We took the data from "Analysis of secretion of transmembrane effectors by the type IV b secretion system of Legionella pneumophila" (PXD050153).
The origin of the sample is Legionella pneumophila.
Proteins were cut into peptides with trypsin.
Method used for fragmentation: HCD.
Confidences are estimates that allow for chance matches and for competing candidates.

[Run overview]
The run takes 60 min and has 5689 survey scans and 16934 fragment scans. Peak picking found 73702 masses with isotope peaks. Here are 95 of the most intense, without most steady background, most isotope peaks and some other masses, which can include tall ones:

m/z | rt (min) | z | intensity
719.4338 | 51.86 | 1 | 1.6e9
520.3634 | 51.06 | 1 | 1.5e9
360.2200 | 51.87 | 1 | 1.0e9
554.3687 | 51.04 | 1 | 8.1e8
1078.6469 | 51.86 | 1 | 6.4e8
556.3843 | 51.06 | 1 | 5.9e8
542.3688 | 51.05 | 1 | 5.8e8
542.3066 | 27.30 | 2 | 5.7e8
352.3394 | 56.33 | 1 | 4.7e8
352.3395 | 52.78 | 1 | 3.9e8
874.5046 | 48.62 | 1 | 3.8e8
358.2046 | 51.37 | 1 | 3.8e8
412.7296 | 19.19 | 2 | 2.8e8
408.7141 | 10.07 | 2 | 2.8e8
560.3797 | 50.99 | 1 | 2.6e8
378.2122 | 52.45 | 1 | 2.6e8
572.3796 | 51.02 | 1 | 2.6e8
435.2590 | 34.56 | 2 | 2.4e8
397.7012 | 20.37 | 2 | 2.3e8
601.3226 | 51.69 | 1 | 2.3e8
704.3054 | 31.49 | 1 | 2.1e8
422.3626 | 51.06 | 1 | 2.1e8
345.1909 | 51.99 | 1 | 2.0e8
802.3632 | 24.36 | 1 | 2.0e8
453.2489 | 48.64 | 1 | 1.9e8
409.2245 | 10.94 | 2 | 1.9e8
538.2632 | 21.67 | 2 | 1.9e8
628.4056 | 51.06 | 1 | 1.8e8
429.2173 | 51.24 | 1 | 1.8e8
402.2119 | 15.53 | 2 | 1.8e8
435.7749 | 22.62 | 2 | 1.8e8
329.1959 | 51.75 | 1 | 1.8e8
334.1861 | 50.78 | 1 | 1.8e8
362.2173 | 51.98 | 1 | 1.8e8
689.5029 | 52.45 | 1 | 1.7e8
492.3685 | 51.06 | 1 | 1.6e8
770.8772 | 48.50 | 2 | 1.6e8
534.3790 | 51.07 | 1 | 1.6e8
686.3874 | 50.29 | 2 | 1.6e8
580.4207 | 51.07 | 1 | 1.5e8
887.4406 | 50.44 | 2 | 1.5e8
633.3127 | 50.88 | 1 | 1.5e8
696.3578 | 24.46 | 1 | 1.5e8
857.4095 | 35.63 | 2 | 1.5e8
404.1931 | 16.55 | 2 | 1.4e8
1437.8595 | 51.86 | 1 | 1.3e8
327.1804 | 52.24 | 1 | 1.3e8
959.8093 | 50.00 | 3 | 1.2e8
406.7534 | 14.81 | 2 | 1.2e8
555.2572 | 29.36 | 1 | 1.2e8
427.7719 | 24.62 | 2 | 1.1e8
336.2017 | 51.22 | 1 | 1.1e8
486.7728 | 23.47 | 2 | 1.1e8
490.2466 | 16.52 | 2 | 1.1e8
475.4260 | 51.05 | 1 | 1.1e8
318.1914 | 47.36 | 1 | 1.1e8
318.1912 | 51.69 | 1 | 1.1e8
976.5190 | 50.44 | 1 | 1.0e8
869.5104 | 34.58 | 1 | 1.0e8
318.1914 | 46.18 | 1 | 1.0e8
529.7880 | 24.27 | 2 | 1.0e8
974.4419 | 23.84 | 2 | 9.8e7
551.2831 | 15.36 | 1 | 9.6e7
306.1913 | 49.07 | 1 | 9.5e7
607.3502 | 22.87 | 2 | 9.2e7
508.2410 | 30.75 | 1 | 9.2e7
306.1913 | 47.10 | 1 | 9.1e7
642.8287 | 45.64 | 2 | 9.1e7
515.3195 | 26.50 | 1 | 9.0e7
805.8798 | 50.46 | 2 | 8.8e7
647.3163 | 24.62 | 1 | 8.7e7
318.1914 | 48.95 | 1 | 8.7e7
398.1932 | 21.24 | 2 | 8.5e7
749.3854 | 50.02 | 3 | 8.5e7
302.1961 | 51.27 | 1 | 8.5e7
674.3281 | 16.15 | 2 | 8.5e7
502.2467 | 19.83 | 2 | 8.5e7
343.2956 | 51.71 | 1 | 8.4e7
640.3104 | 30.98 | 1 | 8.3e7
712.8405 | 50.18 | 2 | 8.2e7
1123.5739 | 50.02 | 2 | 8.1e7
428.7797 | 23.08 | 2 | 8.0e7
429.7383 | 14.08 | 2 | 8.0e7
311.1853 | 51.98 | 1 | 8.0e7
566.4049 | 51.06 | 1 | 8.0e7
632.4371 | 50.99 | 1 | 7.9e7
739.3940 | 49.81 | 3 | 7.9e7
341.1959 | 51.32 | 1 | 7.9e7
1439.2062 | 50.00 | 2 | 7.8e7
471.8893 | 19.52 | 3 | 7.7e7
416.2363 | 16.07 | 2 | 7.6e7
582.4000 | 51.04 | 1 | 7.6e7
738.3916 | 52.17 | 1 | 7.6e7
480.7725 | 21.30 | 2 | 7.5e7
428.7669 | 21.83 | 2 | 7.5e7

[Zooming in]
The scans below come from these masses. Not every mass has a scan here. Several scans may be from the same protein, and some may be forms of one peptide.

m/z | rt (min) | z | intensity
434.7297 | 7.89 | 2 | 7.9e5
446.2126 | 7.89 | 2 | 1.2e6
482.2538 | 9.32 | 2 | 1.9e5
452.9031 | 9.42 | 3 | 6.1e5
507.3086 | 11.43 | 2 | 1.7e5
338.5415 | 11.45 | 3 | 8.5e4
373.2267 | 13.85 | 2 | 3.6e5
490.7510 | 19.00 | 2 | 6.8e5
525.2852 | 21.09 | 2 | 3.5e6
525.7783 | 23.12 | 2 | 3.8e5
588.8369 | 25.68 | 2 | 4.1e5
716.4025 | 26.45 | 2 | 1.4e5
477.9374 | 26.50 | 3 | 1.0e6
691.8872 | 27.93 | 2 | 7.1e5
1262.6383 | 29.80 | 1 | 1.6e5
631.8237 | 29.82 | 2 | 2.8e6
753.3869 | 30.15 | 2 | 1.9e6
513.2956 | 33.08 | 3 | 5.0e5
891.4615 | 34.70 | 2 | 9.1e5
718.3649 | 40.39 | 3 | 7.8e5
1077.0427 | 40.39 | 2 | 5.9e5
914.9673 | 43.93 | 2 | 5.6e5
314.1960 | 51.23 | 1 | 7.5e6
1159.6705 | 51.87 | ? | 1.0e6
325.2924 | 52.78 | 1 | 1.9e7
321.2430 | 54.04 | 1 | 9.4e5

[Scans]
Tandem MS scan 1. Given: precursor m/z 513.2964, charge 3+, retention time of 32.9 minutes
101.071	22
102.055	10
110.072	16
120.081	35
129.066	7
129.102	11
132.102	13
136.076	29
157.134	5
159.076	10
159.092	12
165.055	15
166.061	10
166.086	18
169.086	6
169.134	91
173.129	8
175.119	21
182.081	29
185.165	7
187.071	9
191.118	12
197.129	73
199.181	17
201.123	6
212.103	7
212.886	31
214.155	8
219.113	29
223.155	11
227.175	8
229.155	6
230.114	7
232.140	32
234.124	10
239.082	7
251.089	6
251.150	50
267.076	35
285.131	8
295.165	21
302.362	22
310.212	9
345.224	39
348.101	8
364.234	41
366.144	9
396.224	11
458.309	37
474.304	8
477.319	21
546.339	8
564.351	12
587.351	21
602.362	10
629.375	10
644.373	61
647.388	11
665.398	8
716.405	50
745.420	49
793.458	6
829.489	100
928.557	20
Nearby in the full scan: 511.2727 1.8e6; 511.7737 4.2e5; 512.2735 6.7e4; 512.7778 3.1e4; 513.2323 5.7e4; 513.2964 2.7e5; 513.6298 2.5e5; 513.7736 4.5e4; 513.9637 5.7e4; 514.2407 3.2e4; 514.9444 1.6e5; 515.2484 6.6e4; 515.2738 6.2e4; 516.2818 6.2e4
Proposed peptides: {"LHILSTQTGELLGR": "confident"}
Ions assigned:
- imm. Q, 101.071
- imm. E, 102.055
- imm. H, 110.072
- y1, 175.119
- a2, 223.155
- y2, 232.140
- b2, 251.150
- y3, 345.224
- b3, 364.234
- y4, 458.309
- b4, 477.319
- b5-H2O, 546.339
- b5, 564.351
- y5, 587.351
- y6, 644.373
- b6-H2O, 647.388
- b6, 665.398
- y7, 745.420
- b7, 793.458

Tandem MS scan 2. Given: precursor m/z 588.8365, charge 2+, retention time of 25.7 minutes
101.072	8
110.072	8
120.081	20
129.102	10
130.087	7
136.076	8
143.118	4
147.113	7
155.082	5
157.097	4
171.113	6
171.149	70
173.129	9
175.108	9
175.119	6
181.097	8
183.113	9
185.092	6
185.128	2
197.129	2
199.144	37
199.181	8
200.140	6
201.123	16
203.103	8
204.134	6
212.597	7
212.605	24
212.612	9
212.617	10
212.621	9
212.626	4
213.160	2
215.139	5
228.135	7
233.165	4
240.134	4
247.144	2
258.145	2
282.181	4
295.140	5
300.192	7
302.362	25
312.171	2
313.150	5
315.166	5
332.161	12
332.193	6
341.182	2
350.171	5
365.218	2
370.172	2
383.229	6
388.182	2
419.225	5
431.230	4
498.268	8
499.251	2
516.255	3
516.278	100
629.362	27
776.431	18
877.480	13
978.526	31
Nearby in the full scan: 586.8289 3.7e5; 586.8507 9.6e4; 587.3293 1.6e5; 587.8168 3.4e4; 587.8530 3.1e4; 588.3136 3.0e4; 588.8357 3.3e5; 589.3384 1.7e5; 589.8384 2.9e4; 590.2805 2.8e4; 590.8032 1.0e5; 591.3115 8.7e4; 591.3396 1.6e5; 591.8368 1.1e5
Proposed peptides: {"VVTTFIPSQGK": "confident"}
Ions assigned:
- imm. Q, 101.072
- imm. F, 120.081
- y1-H2O, 129.102
- y1-NH3, 130.087
- y1, 147.113
- internal-PS-CO, 157.097
- a2, 171.149
- internal-VT-CO, 173.129
- internal-TT-CO, 175.108
- internal-VT-H2O, 183.113
- internal-PS, 185.092
- b2, 199.144
- internal-VT, 201.123
- internal-TT, 203.103
- y2, 204.134
- b3-H2O, 282.181
- internal-PSQ-H2O, 295.140
- b3, 300.192
- internal-PSQ, 313.150
- y3-NH3, 315.166
- internal-TTF-H2O, 332.161
- y3, 332.193
- internal-TTF, 350.171
- internal-PSQG, 370.172
- b4-H2O, 383.229
- y4, 419.225
- y5-H2O, 498.268
- y5-NH3, 499.251
- y5, 516.278
- y6, 629.362
- y7, 776.431
- y8, 877.480
- y9, 978.526

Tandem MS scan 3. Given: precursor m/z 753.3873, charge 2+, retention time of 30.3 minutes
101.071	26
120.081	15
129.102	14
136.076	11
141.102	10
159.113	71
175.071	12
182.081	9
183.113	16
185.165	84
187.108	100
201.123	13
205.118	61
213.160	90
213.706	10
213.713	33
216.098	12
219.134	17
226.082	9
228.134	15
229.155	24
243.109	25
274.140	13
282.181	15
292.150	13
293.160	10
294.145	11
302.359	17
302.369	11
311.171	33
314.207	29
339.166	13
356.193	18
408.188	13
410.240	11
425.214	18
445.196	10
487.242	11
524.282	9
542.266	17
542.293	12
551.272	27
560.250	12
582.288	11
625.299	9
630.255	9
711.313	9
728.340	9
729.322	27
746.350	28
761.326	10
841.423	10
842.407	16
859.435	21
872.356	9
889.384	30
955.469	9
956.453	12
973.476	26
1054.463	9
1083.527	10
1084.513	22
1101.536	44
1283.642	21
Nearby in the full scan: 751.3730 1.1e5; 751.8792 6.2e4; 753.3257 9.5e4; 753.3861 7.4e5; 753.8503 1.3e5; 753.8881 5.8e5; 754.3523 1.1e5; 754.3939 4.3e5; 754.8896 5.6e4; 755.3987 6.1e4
Proposed peptides: {"VLTNNGM[Oxidation]LNQLSVS": "confident"}
Ions assigned:
- imm. Q, 101.071
- internal-LS-H2O, 183.113
- a2, 185.165
- y2-H2O, 187.108
- internal-LS, 201.123
- y2, 205.118
- b2, 213.160
- internal-TN, 216.098
- internal-LN, 228.134
- internal-NQ, 243.109
- y3-H2O, 274.140
- y3, 292.150
- b3, 314.207
- internal-LNQ, 356.193
- b4-H2O, 410.240
- b5-H2O, 524.282
- b5, 542.293
- b6-NH3, 582.288
- b7-H2O, 728.340
- b7-NH3, 729.322
- b7, 746.350
- b8-H2O, 841.423
- b8-NH3, 842.407
- b8, 859.435
- b9-H2O, 955.469
- b9-NH3, 956.453
- b9, 973.476
- b10-H2O, 1083.527
- b10-NH3, 1084.513
- b10, 1101.536
- b12-H2O, 1283.642

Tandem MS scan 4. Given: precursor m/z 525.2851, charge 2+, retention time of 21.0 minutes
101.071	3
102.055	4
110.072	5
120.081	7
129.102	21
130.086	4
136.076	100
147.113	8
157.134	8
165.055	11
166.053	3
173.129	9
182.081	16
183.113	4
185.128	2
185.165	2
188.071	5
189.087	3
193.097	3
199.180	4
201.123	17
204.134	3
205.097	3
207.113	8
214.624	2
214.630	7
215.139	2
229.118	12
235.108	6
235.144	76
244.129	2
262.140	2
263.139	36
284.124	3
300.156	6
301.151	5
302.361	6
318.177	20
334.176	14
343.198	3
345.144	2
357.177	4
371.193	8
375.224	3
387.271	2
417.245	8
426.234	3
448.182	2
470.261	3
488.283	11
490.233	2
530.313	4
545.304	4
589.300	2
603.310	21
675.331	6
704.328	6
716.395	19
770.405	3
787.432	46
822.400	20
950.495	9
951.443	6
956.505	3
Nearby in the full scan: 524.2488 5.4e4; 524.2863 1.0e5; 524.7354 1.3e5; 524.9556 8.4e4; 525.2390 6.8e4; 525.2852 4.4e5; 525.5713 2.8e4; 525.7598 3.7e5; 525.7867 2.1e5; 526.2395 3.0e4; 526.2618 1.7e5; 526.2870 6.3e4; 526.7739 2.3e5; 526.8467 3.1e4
Proposed peptides: {"VYAIDAVNGK": "confident"}
Ions assigned:
- y1-H2O, 129.102
- y1-NH3, 130.086
- imm. Y, 136.076
- y1, 147.113
- internal-AI-CO, 157.134
- internal-AI, 185.128
- internal-ID-CO, 201.123
- y2, 204.134
- internal-YA-CO, 207.113
- internal-ID, 229.118
- internal-YA, 235.108
- a2, 235.144
- b2, 263.139
- internal-AID, 300.156
- y3-NH3, 301.151
- y3, 318.177
- b3, 334.176
- internal-AIDA, 371.193
- y4, 417.245
- y5, 488.283
- y6, 603.310
- y7, 716.395
- y8-NH3, 770.405
- y8, 787.432
- y9, 950.495

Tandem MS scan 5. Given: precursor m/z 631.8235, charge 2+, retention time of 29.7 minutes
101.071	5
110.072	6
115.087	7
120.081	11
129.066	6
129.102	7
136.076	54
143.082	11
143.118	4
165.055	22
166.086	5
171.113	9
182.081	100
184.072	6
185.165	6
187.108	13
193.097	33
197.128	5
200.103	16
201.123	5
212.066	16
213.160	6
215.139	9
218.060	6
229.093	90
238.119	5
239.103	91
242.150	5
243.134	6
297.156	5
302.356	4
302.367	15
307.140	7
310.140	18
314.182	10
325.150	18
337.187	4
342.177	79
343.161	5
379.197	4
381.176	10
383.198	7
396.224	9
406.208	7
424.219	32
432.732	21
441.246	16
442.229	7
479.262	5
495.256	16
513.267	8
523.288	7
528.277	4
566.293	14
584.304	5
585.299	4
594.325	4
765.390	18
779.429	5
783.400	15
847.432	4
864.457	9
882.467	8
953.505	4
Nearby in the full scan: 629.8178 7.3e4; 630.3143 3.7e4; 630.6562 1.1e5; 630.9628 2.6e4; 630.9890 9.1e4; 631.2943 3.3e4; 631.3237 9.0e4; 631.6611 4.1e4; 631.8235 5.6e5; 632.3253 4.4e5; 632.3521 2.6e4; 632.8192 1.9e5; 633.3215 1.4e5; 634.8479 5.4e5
Proposed peptides: {"NNIVSGPTVAAGY": "confident"}
Ions assigned:
- internal-AG-CO, 101.071
- internal-AA-CO, 115.087
- internal-AG, 129.066
- imm. Y, 136.076
- internal-AA, 143.082
- internal-VA-CO, 143.118
- internal-VA, 171.113
- y1, 182.081
- internal-IV-CO, 185.165
- internal-VS, 187.108
- internal-AAG, 200.103
- internal-TV, 201.123
- b2-NH3, 212.066
- internal-IV, 213.160
- b2, 229.093
- y2, 239.103
- internal-VAA, 242.150
- y3, 310.140
- a3, 314.182
- b3-NH3, 325.150
- b3, 342.177
- internal-SGPT, 343.161
- y4, 381.176
- b4-NH3, 424.219
- b4, 441.246
- b5, 528.277
- b6, 585.299
- b8-H2O, 765.390
- b8, 783.400
- b9-H2O, 864.457
- b9, 882.467
- b10, 953.505

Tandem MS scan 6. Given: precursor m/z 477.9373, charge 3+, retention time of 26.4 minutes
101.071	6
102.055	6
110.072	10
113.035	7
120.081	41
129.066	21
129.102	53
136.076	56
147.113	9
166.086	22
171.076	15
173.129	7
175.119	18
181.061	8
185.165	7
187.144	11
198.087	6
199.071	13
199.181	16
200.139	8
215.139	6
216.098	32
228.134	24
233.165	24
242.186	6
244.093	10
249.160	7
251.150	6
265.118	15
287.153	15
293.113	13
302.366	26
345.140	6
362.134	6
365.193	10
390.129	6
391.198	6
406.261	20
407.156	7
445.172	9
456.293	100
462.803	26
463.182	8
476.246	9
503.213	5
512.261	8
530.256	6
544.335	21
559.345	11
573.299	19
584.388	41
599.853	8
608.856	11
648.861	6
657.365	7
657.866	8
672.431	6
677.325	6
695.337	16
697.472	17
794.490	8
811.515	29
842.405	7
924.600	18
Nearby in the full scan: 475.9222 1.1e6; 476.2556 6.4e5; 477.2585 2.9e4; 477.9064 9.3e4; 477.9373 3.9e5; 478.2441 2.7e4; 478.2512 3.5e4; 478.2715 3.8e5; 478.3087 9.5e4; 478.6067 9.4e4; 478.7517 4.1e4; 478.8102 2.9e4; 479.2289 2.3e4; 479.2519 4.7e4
Proposed peptides: {"TNEYLNIKPAIR": "confident"}
Ions assigned:
- imm. E, 102.055
- imm. Y, 136.076
- y1, 175.119
- b2-H2O, 198.087
- b2-NH3, 199.071
- internal-LN-CO, 200.139
- b2, 216.098
- internal-LN, 228.134
- internal-IK, 242.186
- internal-NE, 244.093
- internal-EY-CO, 265.118
- internal-EY, 293.113
- b3, 345.140
- internal-YLN, 391.198
- y7^2, 406.261
- internal-NEY, 407.156
- y4, 456.293
- y8^2, 462.803
- y9^2, 544.335
- y5, 584.388
- y10-H2O^2, 599.853
- y10^2, 608.856
- y11-NH3^2, 657.365
- y11-NH3^2+i, 657.866
- y6, 697.472
- y7-NH3, 794.490
- y7, 811.515
- y8, 924.600

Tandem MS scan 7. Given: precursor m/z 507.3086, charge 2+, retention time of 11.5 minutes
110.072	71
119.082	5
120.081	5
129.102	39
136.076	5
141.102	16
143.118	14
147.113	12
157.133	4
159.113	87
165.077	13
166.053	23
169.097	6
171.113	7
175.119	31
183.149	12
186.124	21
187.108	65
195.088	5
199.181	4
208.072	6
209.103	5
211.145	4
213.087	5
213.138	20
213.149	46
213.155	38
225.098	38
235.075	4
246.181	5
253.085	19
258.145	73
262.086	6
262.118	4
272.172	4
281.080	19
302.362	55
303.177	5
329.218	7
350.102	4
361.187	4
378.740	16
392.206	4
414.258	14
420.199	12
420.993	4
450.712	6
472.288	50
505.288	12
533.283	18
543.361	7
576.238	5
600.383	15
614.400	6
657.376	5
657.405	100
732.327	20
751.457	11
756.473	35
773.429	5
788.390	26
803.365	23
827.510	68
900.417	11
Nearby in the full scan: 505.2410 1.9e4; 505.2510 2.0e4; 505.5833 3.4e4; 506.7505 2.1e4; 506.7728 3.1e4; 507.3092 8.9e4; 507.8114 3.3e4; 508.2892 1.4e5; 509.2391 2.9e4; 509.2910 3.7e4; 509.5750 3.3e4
Proposed peptides: {"SVAVGKPISR": "confident"}
Ions assigned:
- internal-VA-CO, 143.118
- a2, 159.113
- b2-H2O, 169.097
- internal-VA, 171.113
- y1, 175.119
- internal-PI-CO, 183.149
- internal-GK, 186.124
- b2, 187.108
- internal-PI, 211.145
- b3, 258.145
- y7^2, 378.740
- y8^2, 414.258
- y4, 472.288
- y5, 600.383
- y6, 657.405
- y7, 756.473
- y8, 827.510

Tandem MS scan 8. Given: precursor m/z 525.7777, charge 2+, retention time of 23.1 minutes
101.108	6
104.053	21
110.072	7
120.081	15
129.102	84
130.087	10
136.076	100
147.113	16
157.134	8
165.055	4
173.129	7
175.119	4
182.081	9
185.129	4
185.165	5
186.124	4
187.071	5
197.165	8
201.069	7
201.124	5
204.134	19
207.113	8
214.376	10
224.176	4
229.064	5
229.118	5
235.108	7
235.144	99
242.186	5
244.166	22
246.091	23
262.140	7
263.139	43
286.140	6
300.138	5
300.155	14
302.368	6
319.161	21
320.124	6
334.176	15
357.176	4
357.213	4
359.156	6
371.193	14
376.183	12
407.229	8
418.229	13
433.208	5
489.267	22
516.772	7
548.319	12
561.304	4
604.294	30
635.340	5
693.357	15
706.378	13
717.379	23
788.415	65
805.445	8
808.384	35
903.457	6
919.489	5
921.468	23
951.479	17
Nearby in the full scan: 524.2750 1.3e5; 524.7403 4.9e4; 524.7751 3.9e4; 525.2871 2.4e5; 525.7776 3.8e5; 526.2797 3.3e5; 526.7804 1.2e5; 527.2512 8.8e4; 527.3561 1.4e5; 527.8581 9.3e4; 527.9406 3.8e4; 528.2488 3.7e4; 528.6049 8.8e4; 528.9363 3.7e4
Relative to scan 4, this peptide measures about 0.99 Da heavier. The peaks in common include that scan's b2, b3, y1 and y2. Moved by the same mass: scan 4's y3 to 319.161, y4 to 418.229, y5 to 489.267, y6 to 604.294, y7 to 717.379.
Proposed peptides: {"VYAIDAVN[Deamidated]GK": "confident"}
Ions assigned:
- imm. K, 101.108
- y1-H2O, 129.102
- y1-NH3, 130.087
- imm. Y, 136.076
- y1, 147.113
- internal-AI-CO, 157.134
- internal-AI, 185.129
- y2-H2O, 186.124
- internal-DA, 187.071
- internal-ID-CO, 201.124
- y2, 204.134
- internal-YA-CO, 207.113
- internal-ID, 229.118
- internal-YA, 235.108
- a2, 235.144
- b2, 263.139
- internal-DAV, 286.140
- internal-AID, 300.155
- y3, 319.161
- b3, 334.176
- internal-AIDA, 371.193
- y4, 418.229
- y5, 489.267
- prec-H2O^2, 516.772
- y6, 604.294
- y7, 717.379
- y8, 788.415
- y9, 951.479

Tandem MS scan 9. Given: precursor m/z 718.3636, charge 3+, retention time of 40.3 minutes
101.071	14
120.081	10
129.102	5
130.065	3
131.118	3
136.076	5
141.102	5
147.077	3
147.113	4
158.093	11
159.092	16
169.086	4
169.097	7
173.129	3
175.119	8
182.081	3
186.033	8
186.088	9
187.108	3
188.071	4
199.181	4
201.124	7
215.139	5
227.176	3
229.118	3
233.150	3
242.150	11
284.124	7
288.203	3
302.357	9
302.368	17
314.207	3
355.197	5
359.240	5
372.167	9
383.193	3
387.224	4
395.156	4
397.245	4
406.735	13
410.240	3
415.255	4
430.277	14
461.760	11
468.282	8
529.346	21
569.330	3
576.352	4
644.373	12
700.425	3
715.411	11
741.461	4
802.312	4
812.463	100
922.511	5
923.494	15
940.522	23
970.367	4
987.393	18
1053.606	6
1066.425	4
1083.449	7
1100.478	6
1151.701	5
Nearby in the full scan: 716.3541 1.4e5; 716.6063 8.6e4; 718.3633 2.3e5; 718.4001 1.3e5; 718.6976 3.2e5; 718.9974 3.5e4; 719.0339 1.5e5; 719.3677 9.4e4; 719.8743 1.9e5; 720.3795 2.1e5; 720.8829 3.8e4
Proposed peptides: {"NAWGNNTNDLIQPADVAALR": "confident"}
Ions assigned:
- imm. Q, 101.071
- internal-PA-CO, 141.102
- a2, 158.093
- imm. W, 159.092
- internal-PA, 169.097
- y1, 175.119
- b2, 186.088
- internal-LI-CO, 199.181
- internal-DL-CO, 201.124
- internal-LI, 227.176
- internal-DL, 229.118
- internal-IQ, 242.150
- internal-PAD, 284.124
- y2, 288.203
- y3, 359.240
- b3, 372.167
- internal-PADV, 383.193
- y8^2, 406.735
- internal-IQPA, 410.240
- y4, 430.277
- y9-H2O^2, 461.760
- y5, 529.346
- y6, 644.373
- y7, 715.411
- y8, 812.463
- y9-H2O, 922.511
- y9-NH3, 923.494
- y9, 940.522
- b9-NH3, 970.367
- b9, 987.393
- y10, 1053.606
- b10-NH3, 1083.449
- b10, 1100.478

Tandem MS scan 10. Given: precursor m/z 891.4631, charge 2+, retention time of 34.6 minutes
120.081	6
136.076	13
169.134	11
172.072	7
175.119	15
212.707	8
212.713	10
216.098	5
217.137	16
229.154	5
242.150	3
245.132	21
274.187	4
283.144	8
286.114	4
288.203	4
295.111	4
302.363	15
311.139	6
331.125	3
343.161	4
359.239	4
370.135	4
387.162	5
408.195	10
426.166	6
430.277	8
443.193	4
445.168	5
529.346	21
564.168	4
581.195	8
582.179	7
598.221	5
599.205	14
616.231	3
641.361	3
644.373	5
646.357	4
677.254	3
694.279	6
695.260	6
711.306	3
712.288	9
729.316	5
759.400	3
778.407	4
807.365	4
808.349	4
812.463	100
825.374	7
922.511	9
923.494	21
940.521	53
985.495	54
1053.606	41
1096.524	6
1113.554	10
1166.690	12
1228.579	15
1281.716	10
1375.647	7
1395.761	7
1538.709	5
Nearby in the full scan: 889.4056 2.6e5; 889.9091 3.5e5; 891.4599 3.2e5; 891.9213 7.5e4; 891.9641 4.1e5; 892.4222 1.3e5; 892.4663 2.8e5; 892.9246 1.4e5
Relative to scan 9, the neutral mass is about 371.16 Da lighter. Recurring here: that scan's y2, y3, y4, y5, y6, y8, y9 and y10. Moved by the same mass: that scan's b9 to 616.231 (b6 here), b10 to 729.316 (b7 here).
Proposed peptides: {"GNNTNDLIQPADVAALR": "confident"}
Ions assigned:
- b2, 172.072
- y1, 175.119
- internal-NT, 216.098
- internal-IQ, 242.150
- b3, 286.114
- y2, 288.203
- internal-TND, 331.125
- internal-NDL, 343.161
- y3, 359.239
- b4-NH3, 370.135
- b4, 387.162
- y4, 430.277
- internal-NTND, 445.168
- y5, 529.346
- b6-H2O, 598.221
- b6-NH3, 599.205
- b6, 616.231
- y12^2, 641.361
- y6, 644.373
- b7-H2O, 711.306
- b7-NH3, 712.288
- b7, 729.316
- y8, 812.463
- b8-NH3, 825.374
- y9-H2O, 922.511
- y9-NH3, 923.494
- y9, 940.521
- y10, 1053.606
- y11, 1166.690
- y12, 1281.716
- y13, 1395.761

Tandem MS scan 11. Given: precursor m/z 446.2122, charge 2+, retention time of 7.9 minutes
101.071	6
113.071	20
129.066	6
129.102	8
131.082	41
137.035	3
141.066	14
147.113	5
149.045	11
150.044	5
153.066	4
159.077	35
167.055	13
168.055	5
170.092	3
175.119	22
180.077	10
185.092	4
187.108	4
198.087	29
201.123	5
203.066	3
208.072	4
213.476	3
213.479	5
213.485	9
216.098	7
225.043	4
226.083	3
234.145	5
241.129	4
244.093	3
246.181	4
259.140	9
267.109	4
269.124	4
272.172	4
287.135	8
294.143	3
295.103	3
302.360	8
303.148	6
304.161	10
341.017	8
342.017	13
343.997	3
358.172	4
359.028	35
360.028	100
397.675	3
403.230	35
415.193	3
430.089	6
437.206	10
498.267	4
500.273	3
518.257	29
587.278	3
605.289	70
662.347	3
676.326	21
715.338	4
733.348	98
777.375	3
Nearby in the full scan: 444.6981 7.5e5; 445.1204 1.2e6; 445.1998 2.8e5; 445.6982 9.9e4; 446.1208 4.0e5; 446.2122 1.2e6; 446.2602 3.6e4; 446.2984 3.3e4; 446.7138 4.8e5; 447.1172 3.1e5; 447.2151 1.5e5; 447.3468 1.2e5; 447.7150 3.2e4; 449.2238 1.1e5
Proposed peptides: {"GTGASDVER": "confident"}
Ions assigned:
- internal-GA-CO, 101.071
- internal-GA, 129.066
- a2, 131.082
- b2-H2O, 141.066
- b2, 159.077
- y1, 175.119
- b3-H2O, 198.087
- internal-SD, 203.066
- b3, 216.098
- a4, 259.140
- b4-H2O, 269.124
- b4, 287.135
- y5-H2O^2, 294.143
- y5^2, 303.148
- y2, 304.161
- y7-H2O^2, 358.172
- y3, 403.230
- prec-H2O^2, 437.206
- y4, 518.257
- y5-H2O, 587.278
- y5, 605.289
- y6, 676.326
- y7-H2O, 715.338
- y7, 733.348

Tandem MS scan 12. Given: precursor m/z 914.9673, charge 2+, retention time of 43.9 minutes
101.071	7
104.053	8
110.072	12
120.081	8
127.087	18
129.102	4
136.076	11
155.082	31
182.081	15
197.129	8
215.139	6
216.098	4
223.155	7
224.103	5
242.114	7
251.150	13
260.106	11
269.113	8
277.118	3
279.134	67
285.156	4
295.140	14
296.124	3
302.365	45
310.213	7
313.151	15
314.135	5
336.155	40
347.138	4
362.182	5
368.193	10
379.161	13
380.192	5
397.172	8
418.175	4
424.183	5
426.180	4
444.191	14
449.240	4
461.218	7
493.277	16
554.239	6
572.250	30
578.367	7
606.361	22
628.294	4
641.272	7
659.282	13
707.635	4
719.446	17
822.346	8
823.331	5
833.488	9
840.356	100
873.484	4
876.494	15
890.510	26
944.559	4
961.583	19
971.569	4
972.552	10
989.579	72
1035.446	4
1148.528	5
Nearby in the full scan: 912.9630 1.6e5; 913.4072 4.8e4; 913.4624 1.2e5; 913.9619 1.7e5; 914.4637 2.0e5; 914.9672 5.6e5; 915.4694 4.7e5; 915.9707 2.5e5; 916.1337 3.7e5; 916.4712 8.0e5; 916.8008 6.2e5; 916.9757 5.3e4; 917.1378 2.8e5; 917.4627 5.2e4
Proposed peptides: {"HIELLLNGVPGSAMQSY": "confident"}
Ions assigned:
- imm. Q, 101.071
- imm. M, 104.053
- imm. H, 110.072
- internal-PG-CO, 127.087
- imm. Y, 136.076
- internal-PG, 155.082
- y1, 182.081
- internal-VP, 197.129
- internal-QS, 216.098
- a2, 223.155
- internal-PGS-H2O, 224.103
- internal-PGS, 242.114
- b2, 251.150
- internal-MQ, 260.106
- y2, 269.113
- internal-LNG, 285.156
- internal-PGSA, 313.151
- internal-MQS, 347.138
- b3-H2O, 362.182
- internal-NGVP, 368.193
- y3-H2O, 379.161
- b3, 380.192
- y3, 397.172
- internal-SAMQ, 418.175
- internal-PGSAM, 444.191
- b4, 493.277
- internal-PGSAMQ, 572.250
- a5, 578.367
- b5, 606.361
- b6, 719.446
- y8-H2O, 822.346
- y8-NH3, 823.331
- b7, 833.488
- y8, 840.356
- b8-NH3, 873.484
- b8, 890.510
- a9, 961.583
- b9-H2O, 971.569
- b9-NH3, 972.552
- b9, 989.579

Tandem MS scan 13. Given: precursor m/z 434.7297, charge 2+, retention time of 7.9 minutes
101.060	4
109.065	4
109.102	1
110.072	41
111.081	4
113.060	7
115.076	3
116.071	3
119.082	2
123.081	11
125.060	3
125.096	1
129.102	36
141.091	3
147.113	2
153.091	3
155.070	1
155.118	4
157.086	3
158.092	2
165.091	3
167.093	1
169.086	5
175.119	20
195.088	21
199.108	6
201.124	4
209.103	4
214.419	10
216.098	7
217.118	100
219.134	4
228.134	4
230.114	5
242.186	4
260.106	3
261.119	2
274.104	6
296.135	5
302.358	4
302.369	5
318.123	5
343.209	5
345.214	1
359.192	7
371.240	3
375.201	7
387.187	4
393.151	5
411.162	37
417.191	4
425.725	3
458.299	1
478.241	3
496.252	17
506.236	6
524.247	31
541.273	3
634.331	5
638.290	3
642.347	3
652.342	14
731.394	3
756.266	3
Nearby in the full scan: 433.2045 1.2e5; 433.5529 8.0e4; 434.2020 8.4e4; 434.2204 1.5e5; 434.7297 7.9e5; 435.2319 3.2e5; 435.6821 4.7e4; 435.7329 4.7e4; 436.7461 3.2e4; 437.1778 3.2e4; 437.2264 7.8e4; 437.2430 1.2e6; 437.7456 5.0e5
Proposed peptides: {"HGTDIKPT": "confident"}
Ions assigned:
- imm. H, 110.072
- a2, 167.093
- b2, 195.088
- y2-H2O, 199.108
- y2, 217.118
- internal-IK, 242.186
- internal-GTD, 274.104
- b3, 296.135
- y3, 345.214
- b7^2, 375.201
- internal-GTDI, 387.187
- b4-H2O, 393.151
- b4, 411.162
- prec-H2O^2, 425.725
- y4, 458.299
- a5, 496.252
- b5-H2O, 506.236
- b5, 524.247
- b6-H2O, 634.331
- b6, 652.342
- y7, 731.394

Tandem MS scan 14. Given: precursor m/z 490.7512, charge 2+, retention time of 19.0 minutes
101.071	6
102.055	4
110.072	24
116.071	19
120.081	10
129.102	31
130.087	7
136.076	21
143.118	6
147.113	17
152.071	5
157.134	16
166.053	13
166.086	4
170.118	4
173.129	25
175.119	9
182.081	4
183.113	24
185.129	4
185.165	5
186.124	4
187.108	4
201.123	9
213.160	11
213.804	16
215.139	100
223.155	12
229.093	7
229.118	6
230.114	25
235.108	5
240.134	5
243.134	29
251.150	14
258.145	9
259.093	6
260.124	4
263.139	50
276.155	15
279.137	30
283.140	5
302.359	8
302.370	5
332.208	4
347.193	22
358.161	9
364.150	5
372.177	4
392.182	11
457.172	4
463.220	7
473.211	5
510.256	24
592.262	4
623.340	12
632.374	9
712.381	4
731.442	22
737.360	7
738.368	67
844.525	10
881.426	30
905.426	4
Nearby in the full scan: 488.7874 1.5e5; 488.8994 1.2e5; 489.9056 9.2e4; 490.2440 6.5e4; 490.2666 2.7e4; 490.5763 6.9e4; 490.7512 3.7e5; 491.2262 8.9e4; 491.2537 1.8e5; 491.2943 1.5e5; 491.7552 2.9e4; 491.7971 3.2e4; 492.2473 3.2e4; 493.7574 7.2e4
Proposed peptides: {"VE[Methyl]DIYAEK": "probable"}
Ions assigned:
- imm. E, 102.055
- y1-H2O, 129.102
- y1-NH3, 130.087
- imm. Y, 136.076
- y1, 147.113
- internal-DI-CO, 201.123
- a2, 215.139
- internal-DI, 229.118
- internal-YA, 235.108
- b2, 243.134
- y2-H2O, 258.145
- internal-E[Methyl]D, 259.093
- y2, 276.155
- y3, 347.193
- b3, 358.161
- internal-YAE, 364.150
- internal-E[Methyl]DI, 372.177
- internal-DIY, 392.182
- internal-DIYA, 463.220
- y4, 510.256
- y5, 623.340
- y6, 738.368
- y7, 881.426

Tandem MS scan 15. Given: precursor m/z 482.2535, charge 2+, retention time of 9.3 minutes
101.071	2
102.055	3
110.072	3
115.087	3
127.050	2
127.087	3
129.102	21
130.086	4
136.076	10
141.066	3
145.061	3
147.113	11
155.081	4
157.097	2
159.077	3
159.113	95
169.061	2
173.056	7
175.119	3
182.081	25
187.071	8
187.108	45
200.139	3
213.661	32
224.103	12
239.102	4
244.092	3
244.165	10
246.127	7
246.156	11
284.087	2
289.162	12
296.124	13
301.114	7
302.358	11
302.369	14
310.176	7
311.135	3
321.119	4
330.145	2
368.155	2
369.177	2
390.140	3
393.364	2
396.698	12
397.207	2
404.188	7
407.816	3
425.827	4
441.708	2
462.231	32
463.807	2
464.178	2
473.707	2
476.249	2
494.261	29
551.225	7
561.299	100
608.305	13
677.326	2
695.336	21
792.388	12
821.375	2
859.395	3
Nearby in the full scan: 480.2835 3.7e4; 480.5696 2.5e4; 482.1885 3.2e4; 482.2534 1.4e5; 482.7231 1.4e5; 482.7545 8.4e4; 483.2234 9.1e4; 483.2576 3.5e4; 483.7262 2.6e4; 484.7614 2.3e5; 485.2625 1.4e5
Proposed peptides: unidentified

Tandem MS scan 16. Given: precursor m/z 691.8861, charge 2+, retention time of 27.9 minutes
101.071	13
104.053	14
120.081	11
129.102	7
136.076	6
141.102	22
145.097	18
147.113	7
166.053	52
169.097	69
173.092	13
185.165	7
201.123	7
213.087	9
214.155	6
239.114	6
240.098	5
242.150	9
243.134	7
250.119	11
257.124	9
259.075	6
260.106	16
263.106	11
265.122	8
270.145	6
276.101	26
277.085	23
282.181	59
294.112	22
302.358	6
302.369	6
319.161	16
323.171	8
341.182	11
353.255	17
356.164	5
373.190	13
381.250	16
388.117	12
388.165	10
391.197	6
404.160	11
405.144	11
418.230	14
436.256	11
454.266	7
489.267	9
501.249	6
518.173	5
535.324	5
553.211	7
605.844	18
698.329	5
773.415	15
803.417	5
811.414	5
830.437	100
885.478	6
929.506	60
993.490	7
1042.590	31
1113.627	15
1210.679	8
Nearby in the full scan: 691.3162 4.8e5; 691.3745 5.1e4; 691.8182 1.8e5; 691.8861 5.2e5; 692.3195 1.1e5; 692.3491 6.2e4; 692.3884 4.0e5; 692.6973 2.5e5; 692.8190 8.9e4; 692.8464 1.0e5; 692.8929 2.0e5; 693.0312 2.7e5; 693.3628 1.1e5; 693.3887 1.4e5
Proposed peptides: {"TAPALVGGNLAVGDK": "confident"}
Ions assigned:
- y1-H2O, 129.102
- a2, 145.097
- y1, 147.113
- b2, 173.092
- a3, 242.150
- b3, 270.145
- internal-PAL, 282.181
- y3, 319.161
- b4-H2O, 323.171
- b4, 341.182
- internal-PALV, 381.250
- y4, 418.230
- b5-H2O, 436.256
- b5, 454.266
- y5, 489.267
- b6-H2O, 535.324
- y13^2, 605.844
- y8, 773.415
- y9, 830.437
- y10, 929.506
- y11, 1042.590
- y12, 1113.627
- y13, 1210.679

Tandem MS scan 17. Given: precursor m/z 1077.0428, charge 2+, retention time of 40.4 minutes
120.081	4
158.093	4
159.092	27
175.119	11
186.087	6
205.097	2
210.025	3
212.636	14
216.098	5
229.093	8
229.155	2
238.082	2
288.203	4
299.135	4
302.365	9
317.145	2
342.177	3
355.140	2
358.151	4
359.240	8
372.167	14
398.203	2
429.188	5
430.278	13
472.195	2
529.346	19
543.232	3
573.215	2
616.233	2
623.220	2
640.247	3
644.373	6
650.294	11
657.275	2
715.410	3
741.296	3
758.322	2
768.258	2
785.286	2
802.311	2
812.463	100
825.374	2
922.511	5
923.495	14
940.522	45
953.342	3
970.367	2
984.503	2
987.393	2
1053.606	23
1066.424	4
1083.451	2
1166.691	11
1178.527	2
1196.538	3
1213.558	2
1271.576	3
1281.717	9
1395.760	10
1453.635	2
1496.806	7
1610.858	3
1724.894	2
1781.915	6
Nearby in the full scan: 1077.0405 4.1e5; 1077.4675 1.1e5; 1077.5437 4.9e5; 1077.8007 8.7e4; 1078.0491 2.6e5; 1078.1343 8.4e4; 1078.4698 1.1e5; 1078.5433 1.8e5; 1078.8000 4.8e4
Same neutral mass as scan 9, at another charge and at about the same time. Shared peaks include scan 9's y3, y4, y5, y6, y7, y8, y9 and y10.
Proposed peptides: {"NAWGNNTNDLIQPADVAALR": "confident"}
Ions assigned:
- a2, 158.093
- imm. W, 159.092
- y1, 175.119
- b2, 186.087
- internal-NT, 216.098
- internal-NN, 229.093
- y2, 288.203
- b3-NH3, 355.140
- internal-WGN, 358.151
- y3, 359.240
- b3, 372.167
- b4, 429.188
- y4, 430.278
- internal-WGNN, 472.195
- y5, 529.346
- b5, 543.232
- b6-NH3, 640.247
- y6, 644.373
- b6, 657.275
- y7, 715.410
- b7-NH3, 741.296
- b7, 758.322
- y8, 812.463
- y9-H2O, 922.511
- y9-NH3, 923.495
- y9, 940.522
- b9-NH3, 970.367
- y18^2, 984.503
- b9, 987.393
- y10, 1053.606
- b10-NH3, 1083.451
- y11, 1166.691
- b11-NH3, 1196.538
- b11, 1213.558
- y12, 1281.717
- y13, 1395.760
- y14, 1496.806
- y15, 1610.858
- y16, 1724.894
- y17, 1781.915

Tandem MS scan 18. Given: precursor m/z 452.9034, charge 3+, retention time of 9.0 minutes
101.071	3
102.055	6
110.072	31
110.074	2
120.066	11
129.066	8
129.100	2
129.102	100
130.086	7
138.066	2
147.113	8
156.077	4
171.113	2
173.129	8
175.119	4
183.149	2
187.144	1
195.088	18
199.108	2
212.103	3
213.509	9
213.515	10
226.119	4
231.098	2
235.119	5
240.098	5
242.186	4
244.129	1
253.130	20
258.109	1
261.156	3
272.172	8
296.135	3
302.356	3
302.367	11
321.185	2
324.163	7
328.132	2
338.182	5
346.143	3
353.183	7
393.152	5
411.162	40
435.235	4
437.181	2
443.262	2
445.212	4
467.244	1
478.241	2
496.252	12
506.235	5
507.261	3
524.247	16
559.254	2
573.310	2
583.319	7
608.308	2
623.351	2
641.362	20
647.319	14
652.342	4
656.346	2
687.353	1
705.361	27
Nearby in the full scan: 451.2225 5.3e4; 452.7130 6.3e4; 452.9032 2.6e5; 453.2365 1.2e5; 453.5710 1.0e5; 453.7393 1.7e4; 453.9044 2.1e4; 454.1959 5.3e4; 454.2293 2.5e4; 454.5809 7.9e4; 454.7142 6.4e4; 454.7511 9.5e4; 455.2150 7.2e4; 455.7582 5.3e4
Relative to scan 13, the neutral mass is about 488.24 Da heavier. Shared peaks include that scan's b2, b3, b4, b5 and b6. Shifted by that mass: scan 13's y2 to 705.361 (y6 here).
Proposed peptides: {"HGTDIKPTM[Oxidation]VNK": "confident"}
Ions assigned:
- imm. H, 110.072
- y1-H2O, 129.102
- y1-NH3, 130.086
- y1, 147.113
- b2, 195.088
- y2-NH3, 244.129
- y2, 261.156
- b3, 296.135
- y6-CH4SO^2, 321.185
- internal-PTM[Oxidation]-H2O, 328.132
- internal-PTM[Oxidation], 346.143
- y6^2, 353.183
- b4-H2O, 393.152
- b4, 411.162
- y4-CH4SO, 443.262
- internal-PTM[Oxidation]V, 445.212
- a5, 496.252
- b5-H2O, 506.235
- y4, 507.261
- b5, 524.247
- internal-PTM[Oxidation]VN, 559.254
- y5, 608.308
- y6-CH4SO, 641.362
- b6, 652.342
- y6-H2O, 687.353
- y6, 705.361

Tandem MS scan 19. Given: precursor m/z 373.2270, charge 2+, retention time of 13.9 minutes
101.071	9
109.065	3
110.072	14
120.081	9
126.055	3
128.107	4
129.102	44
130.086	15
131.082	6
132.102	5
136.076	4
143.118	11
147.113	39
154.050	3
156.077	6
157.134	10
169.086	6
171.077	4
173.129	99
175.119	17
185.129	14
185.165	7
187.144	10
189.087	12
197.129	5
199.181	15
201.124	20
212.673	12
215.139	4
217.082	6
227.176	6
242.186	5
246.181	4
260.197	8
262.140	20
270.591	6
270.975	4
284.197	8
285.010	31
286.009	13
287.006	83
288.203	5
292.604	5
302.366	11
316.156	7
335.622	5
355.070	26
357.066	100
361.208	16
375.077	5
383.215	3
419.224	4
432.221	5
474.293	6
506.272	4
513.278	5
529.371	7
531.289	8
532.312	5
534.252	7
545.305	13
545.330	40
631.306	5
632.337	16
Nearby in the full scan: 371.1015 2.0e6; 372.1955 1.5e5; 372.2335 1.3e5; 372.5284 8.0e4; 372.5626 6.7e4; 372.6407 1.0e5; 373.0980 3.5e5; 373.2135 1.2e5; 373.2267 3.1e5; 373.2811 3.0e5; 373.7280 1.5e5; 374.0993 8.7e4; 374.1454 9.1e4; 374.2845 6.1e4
Proposed peptides: {"TVALDVK": "confident"}
Ions assigned:
- y1-H2O, 129.102
- y1-NH3, 130.086
- y1, 147.113
- a2, 173.129
- b2, 201.124
- y2, 246.181
- internal-VAL, 284.197
- y3, 361.208
- y4, 474.293
- y5, 545.330

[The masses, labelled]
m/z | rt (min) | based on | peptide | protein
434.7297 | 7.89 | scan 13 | HGTDIKPT | Cytochrome c oxidase subunit 2 (Q5ZRI4)
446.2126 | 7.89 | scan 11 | GTGASDVER | bamB
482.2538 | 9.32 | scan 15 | unlabelled | -
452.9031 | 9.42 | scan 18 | HGTDIKPTM[Oxidation]VNK | Cytochrome c oxidase subunit 2 (Q5ZRI4)
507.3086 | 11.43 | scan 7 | SVAVGKPISR | Cytochrome c oxidase subunit 2 (Q5ZRI4)
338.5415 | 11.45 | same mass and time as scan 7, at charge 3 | SVAVGKPISR | Cytochrome c oxidase subunit 2 (Q5ZRI4)
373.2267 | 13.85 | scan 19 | TVALDVK | Saccharopine dehydrogenase family protein (A0A2S6F8L1)
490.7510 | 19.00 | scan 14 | VE[Methyl]DIYAEK | Cytochrome c oxidase subunit 2 (Q5ZRI4)
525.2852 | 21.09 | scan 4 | VYAIDAVNGK | bamB
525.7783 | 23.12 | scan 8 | VYAIDAVN[Deamidated]GK | bamB
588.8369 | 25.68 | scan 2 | VVTTFIPSQGK | nlpD
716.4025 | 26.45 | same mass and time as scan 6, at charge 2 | TNEYLNIKPAIR | bamB
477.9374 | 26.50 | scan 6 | TNEYLNIKPAIR | bamB
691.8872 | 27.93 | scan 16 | TAPALVGGNLAVGDK | bamB
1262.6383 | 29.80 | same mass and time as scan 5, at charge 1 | NNIVSGPTVAAGY | bamB
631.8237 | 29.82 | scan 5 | NNIVSGPTVAAGY | bamB
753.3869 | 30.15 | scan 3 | VLTNNGM[Oxidation]LNQLSVS | bamB
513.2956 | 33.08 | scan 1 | LHILSTQTGELLGR | bamB
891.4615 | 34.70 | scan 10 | GNNTNDLIQPADVAALR | Cytochrome c oxidase subunit 2 (Q5ZRI4)
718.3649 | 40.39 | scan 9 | NAWGNNTNDLIQPADVAALR | Cytochrome c oxidase subunit 2 (Q5ZRI4)
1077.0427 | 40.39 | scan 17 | NAWGNNTNDLIQPADVAALR | Cytochrome c oxidase subunit 2 (Q5ZRI4)
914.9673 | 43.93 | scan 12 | HIELLLNGVPGSAMQSY | Cytochrome c oxidase subunit 2 (Q5ZRI4)
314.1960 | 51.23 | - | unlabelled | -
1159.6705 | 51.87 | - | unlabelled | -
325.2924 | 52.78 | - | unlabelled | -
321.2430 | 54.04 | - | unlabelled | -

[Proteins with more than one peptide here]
- Scans 1, 3, 4, 5, 6, 8, 11 and 16: 7 peptides of Outer membrane protein assembly factor BamB (bamB, Q5X521). These scans cover residues 59-70, 101-113, 163-172, 227-235, 320-334, 338-351 and 371-384 of its 384 residues.
- Scans 7, 9, 10, 12, 13, 14, 17 and 18: 7 peptides of Cytochrome c oxidase subunit 2 (lpg2897, Q5ZRI4). These scans cover residues 263-270, 319-345 and 363-394 of its 401 residues.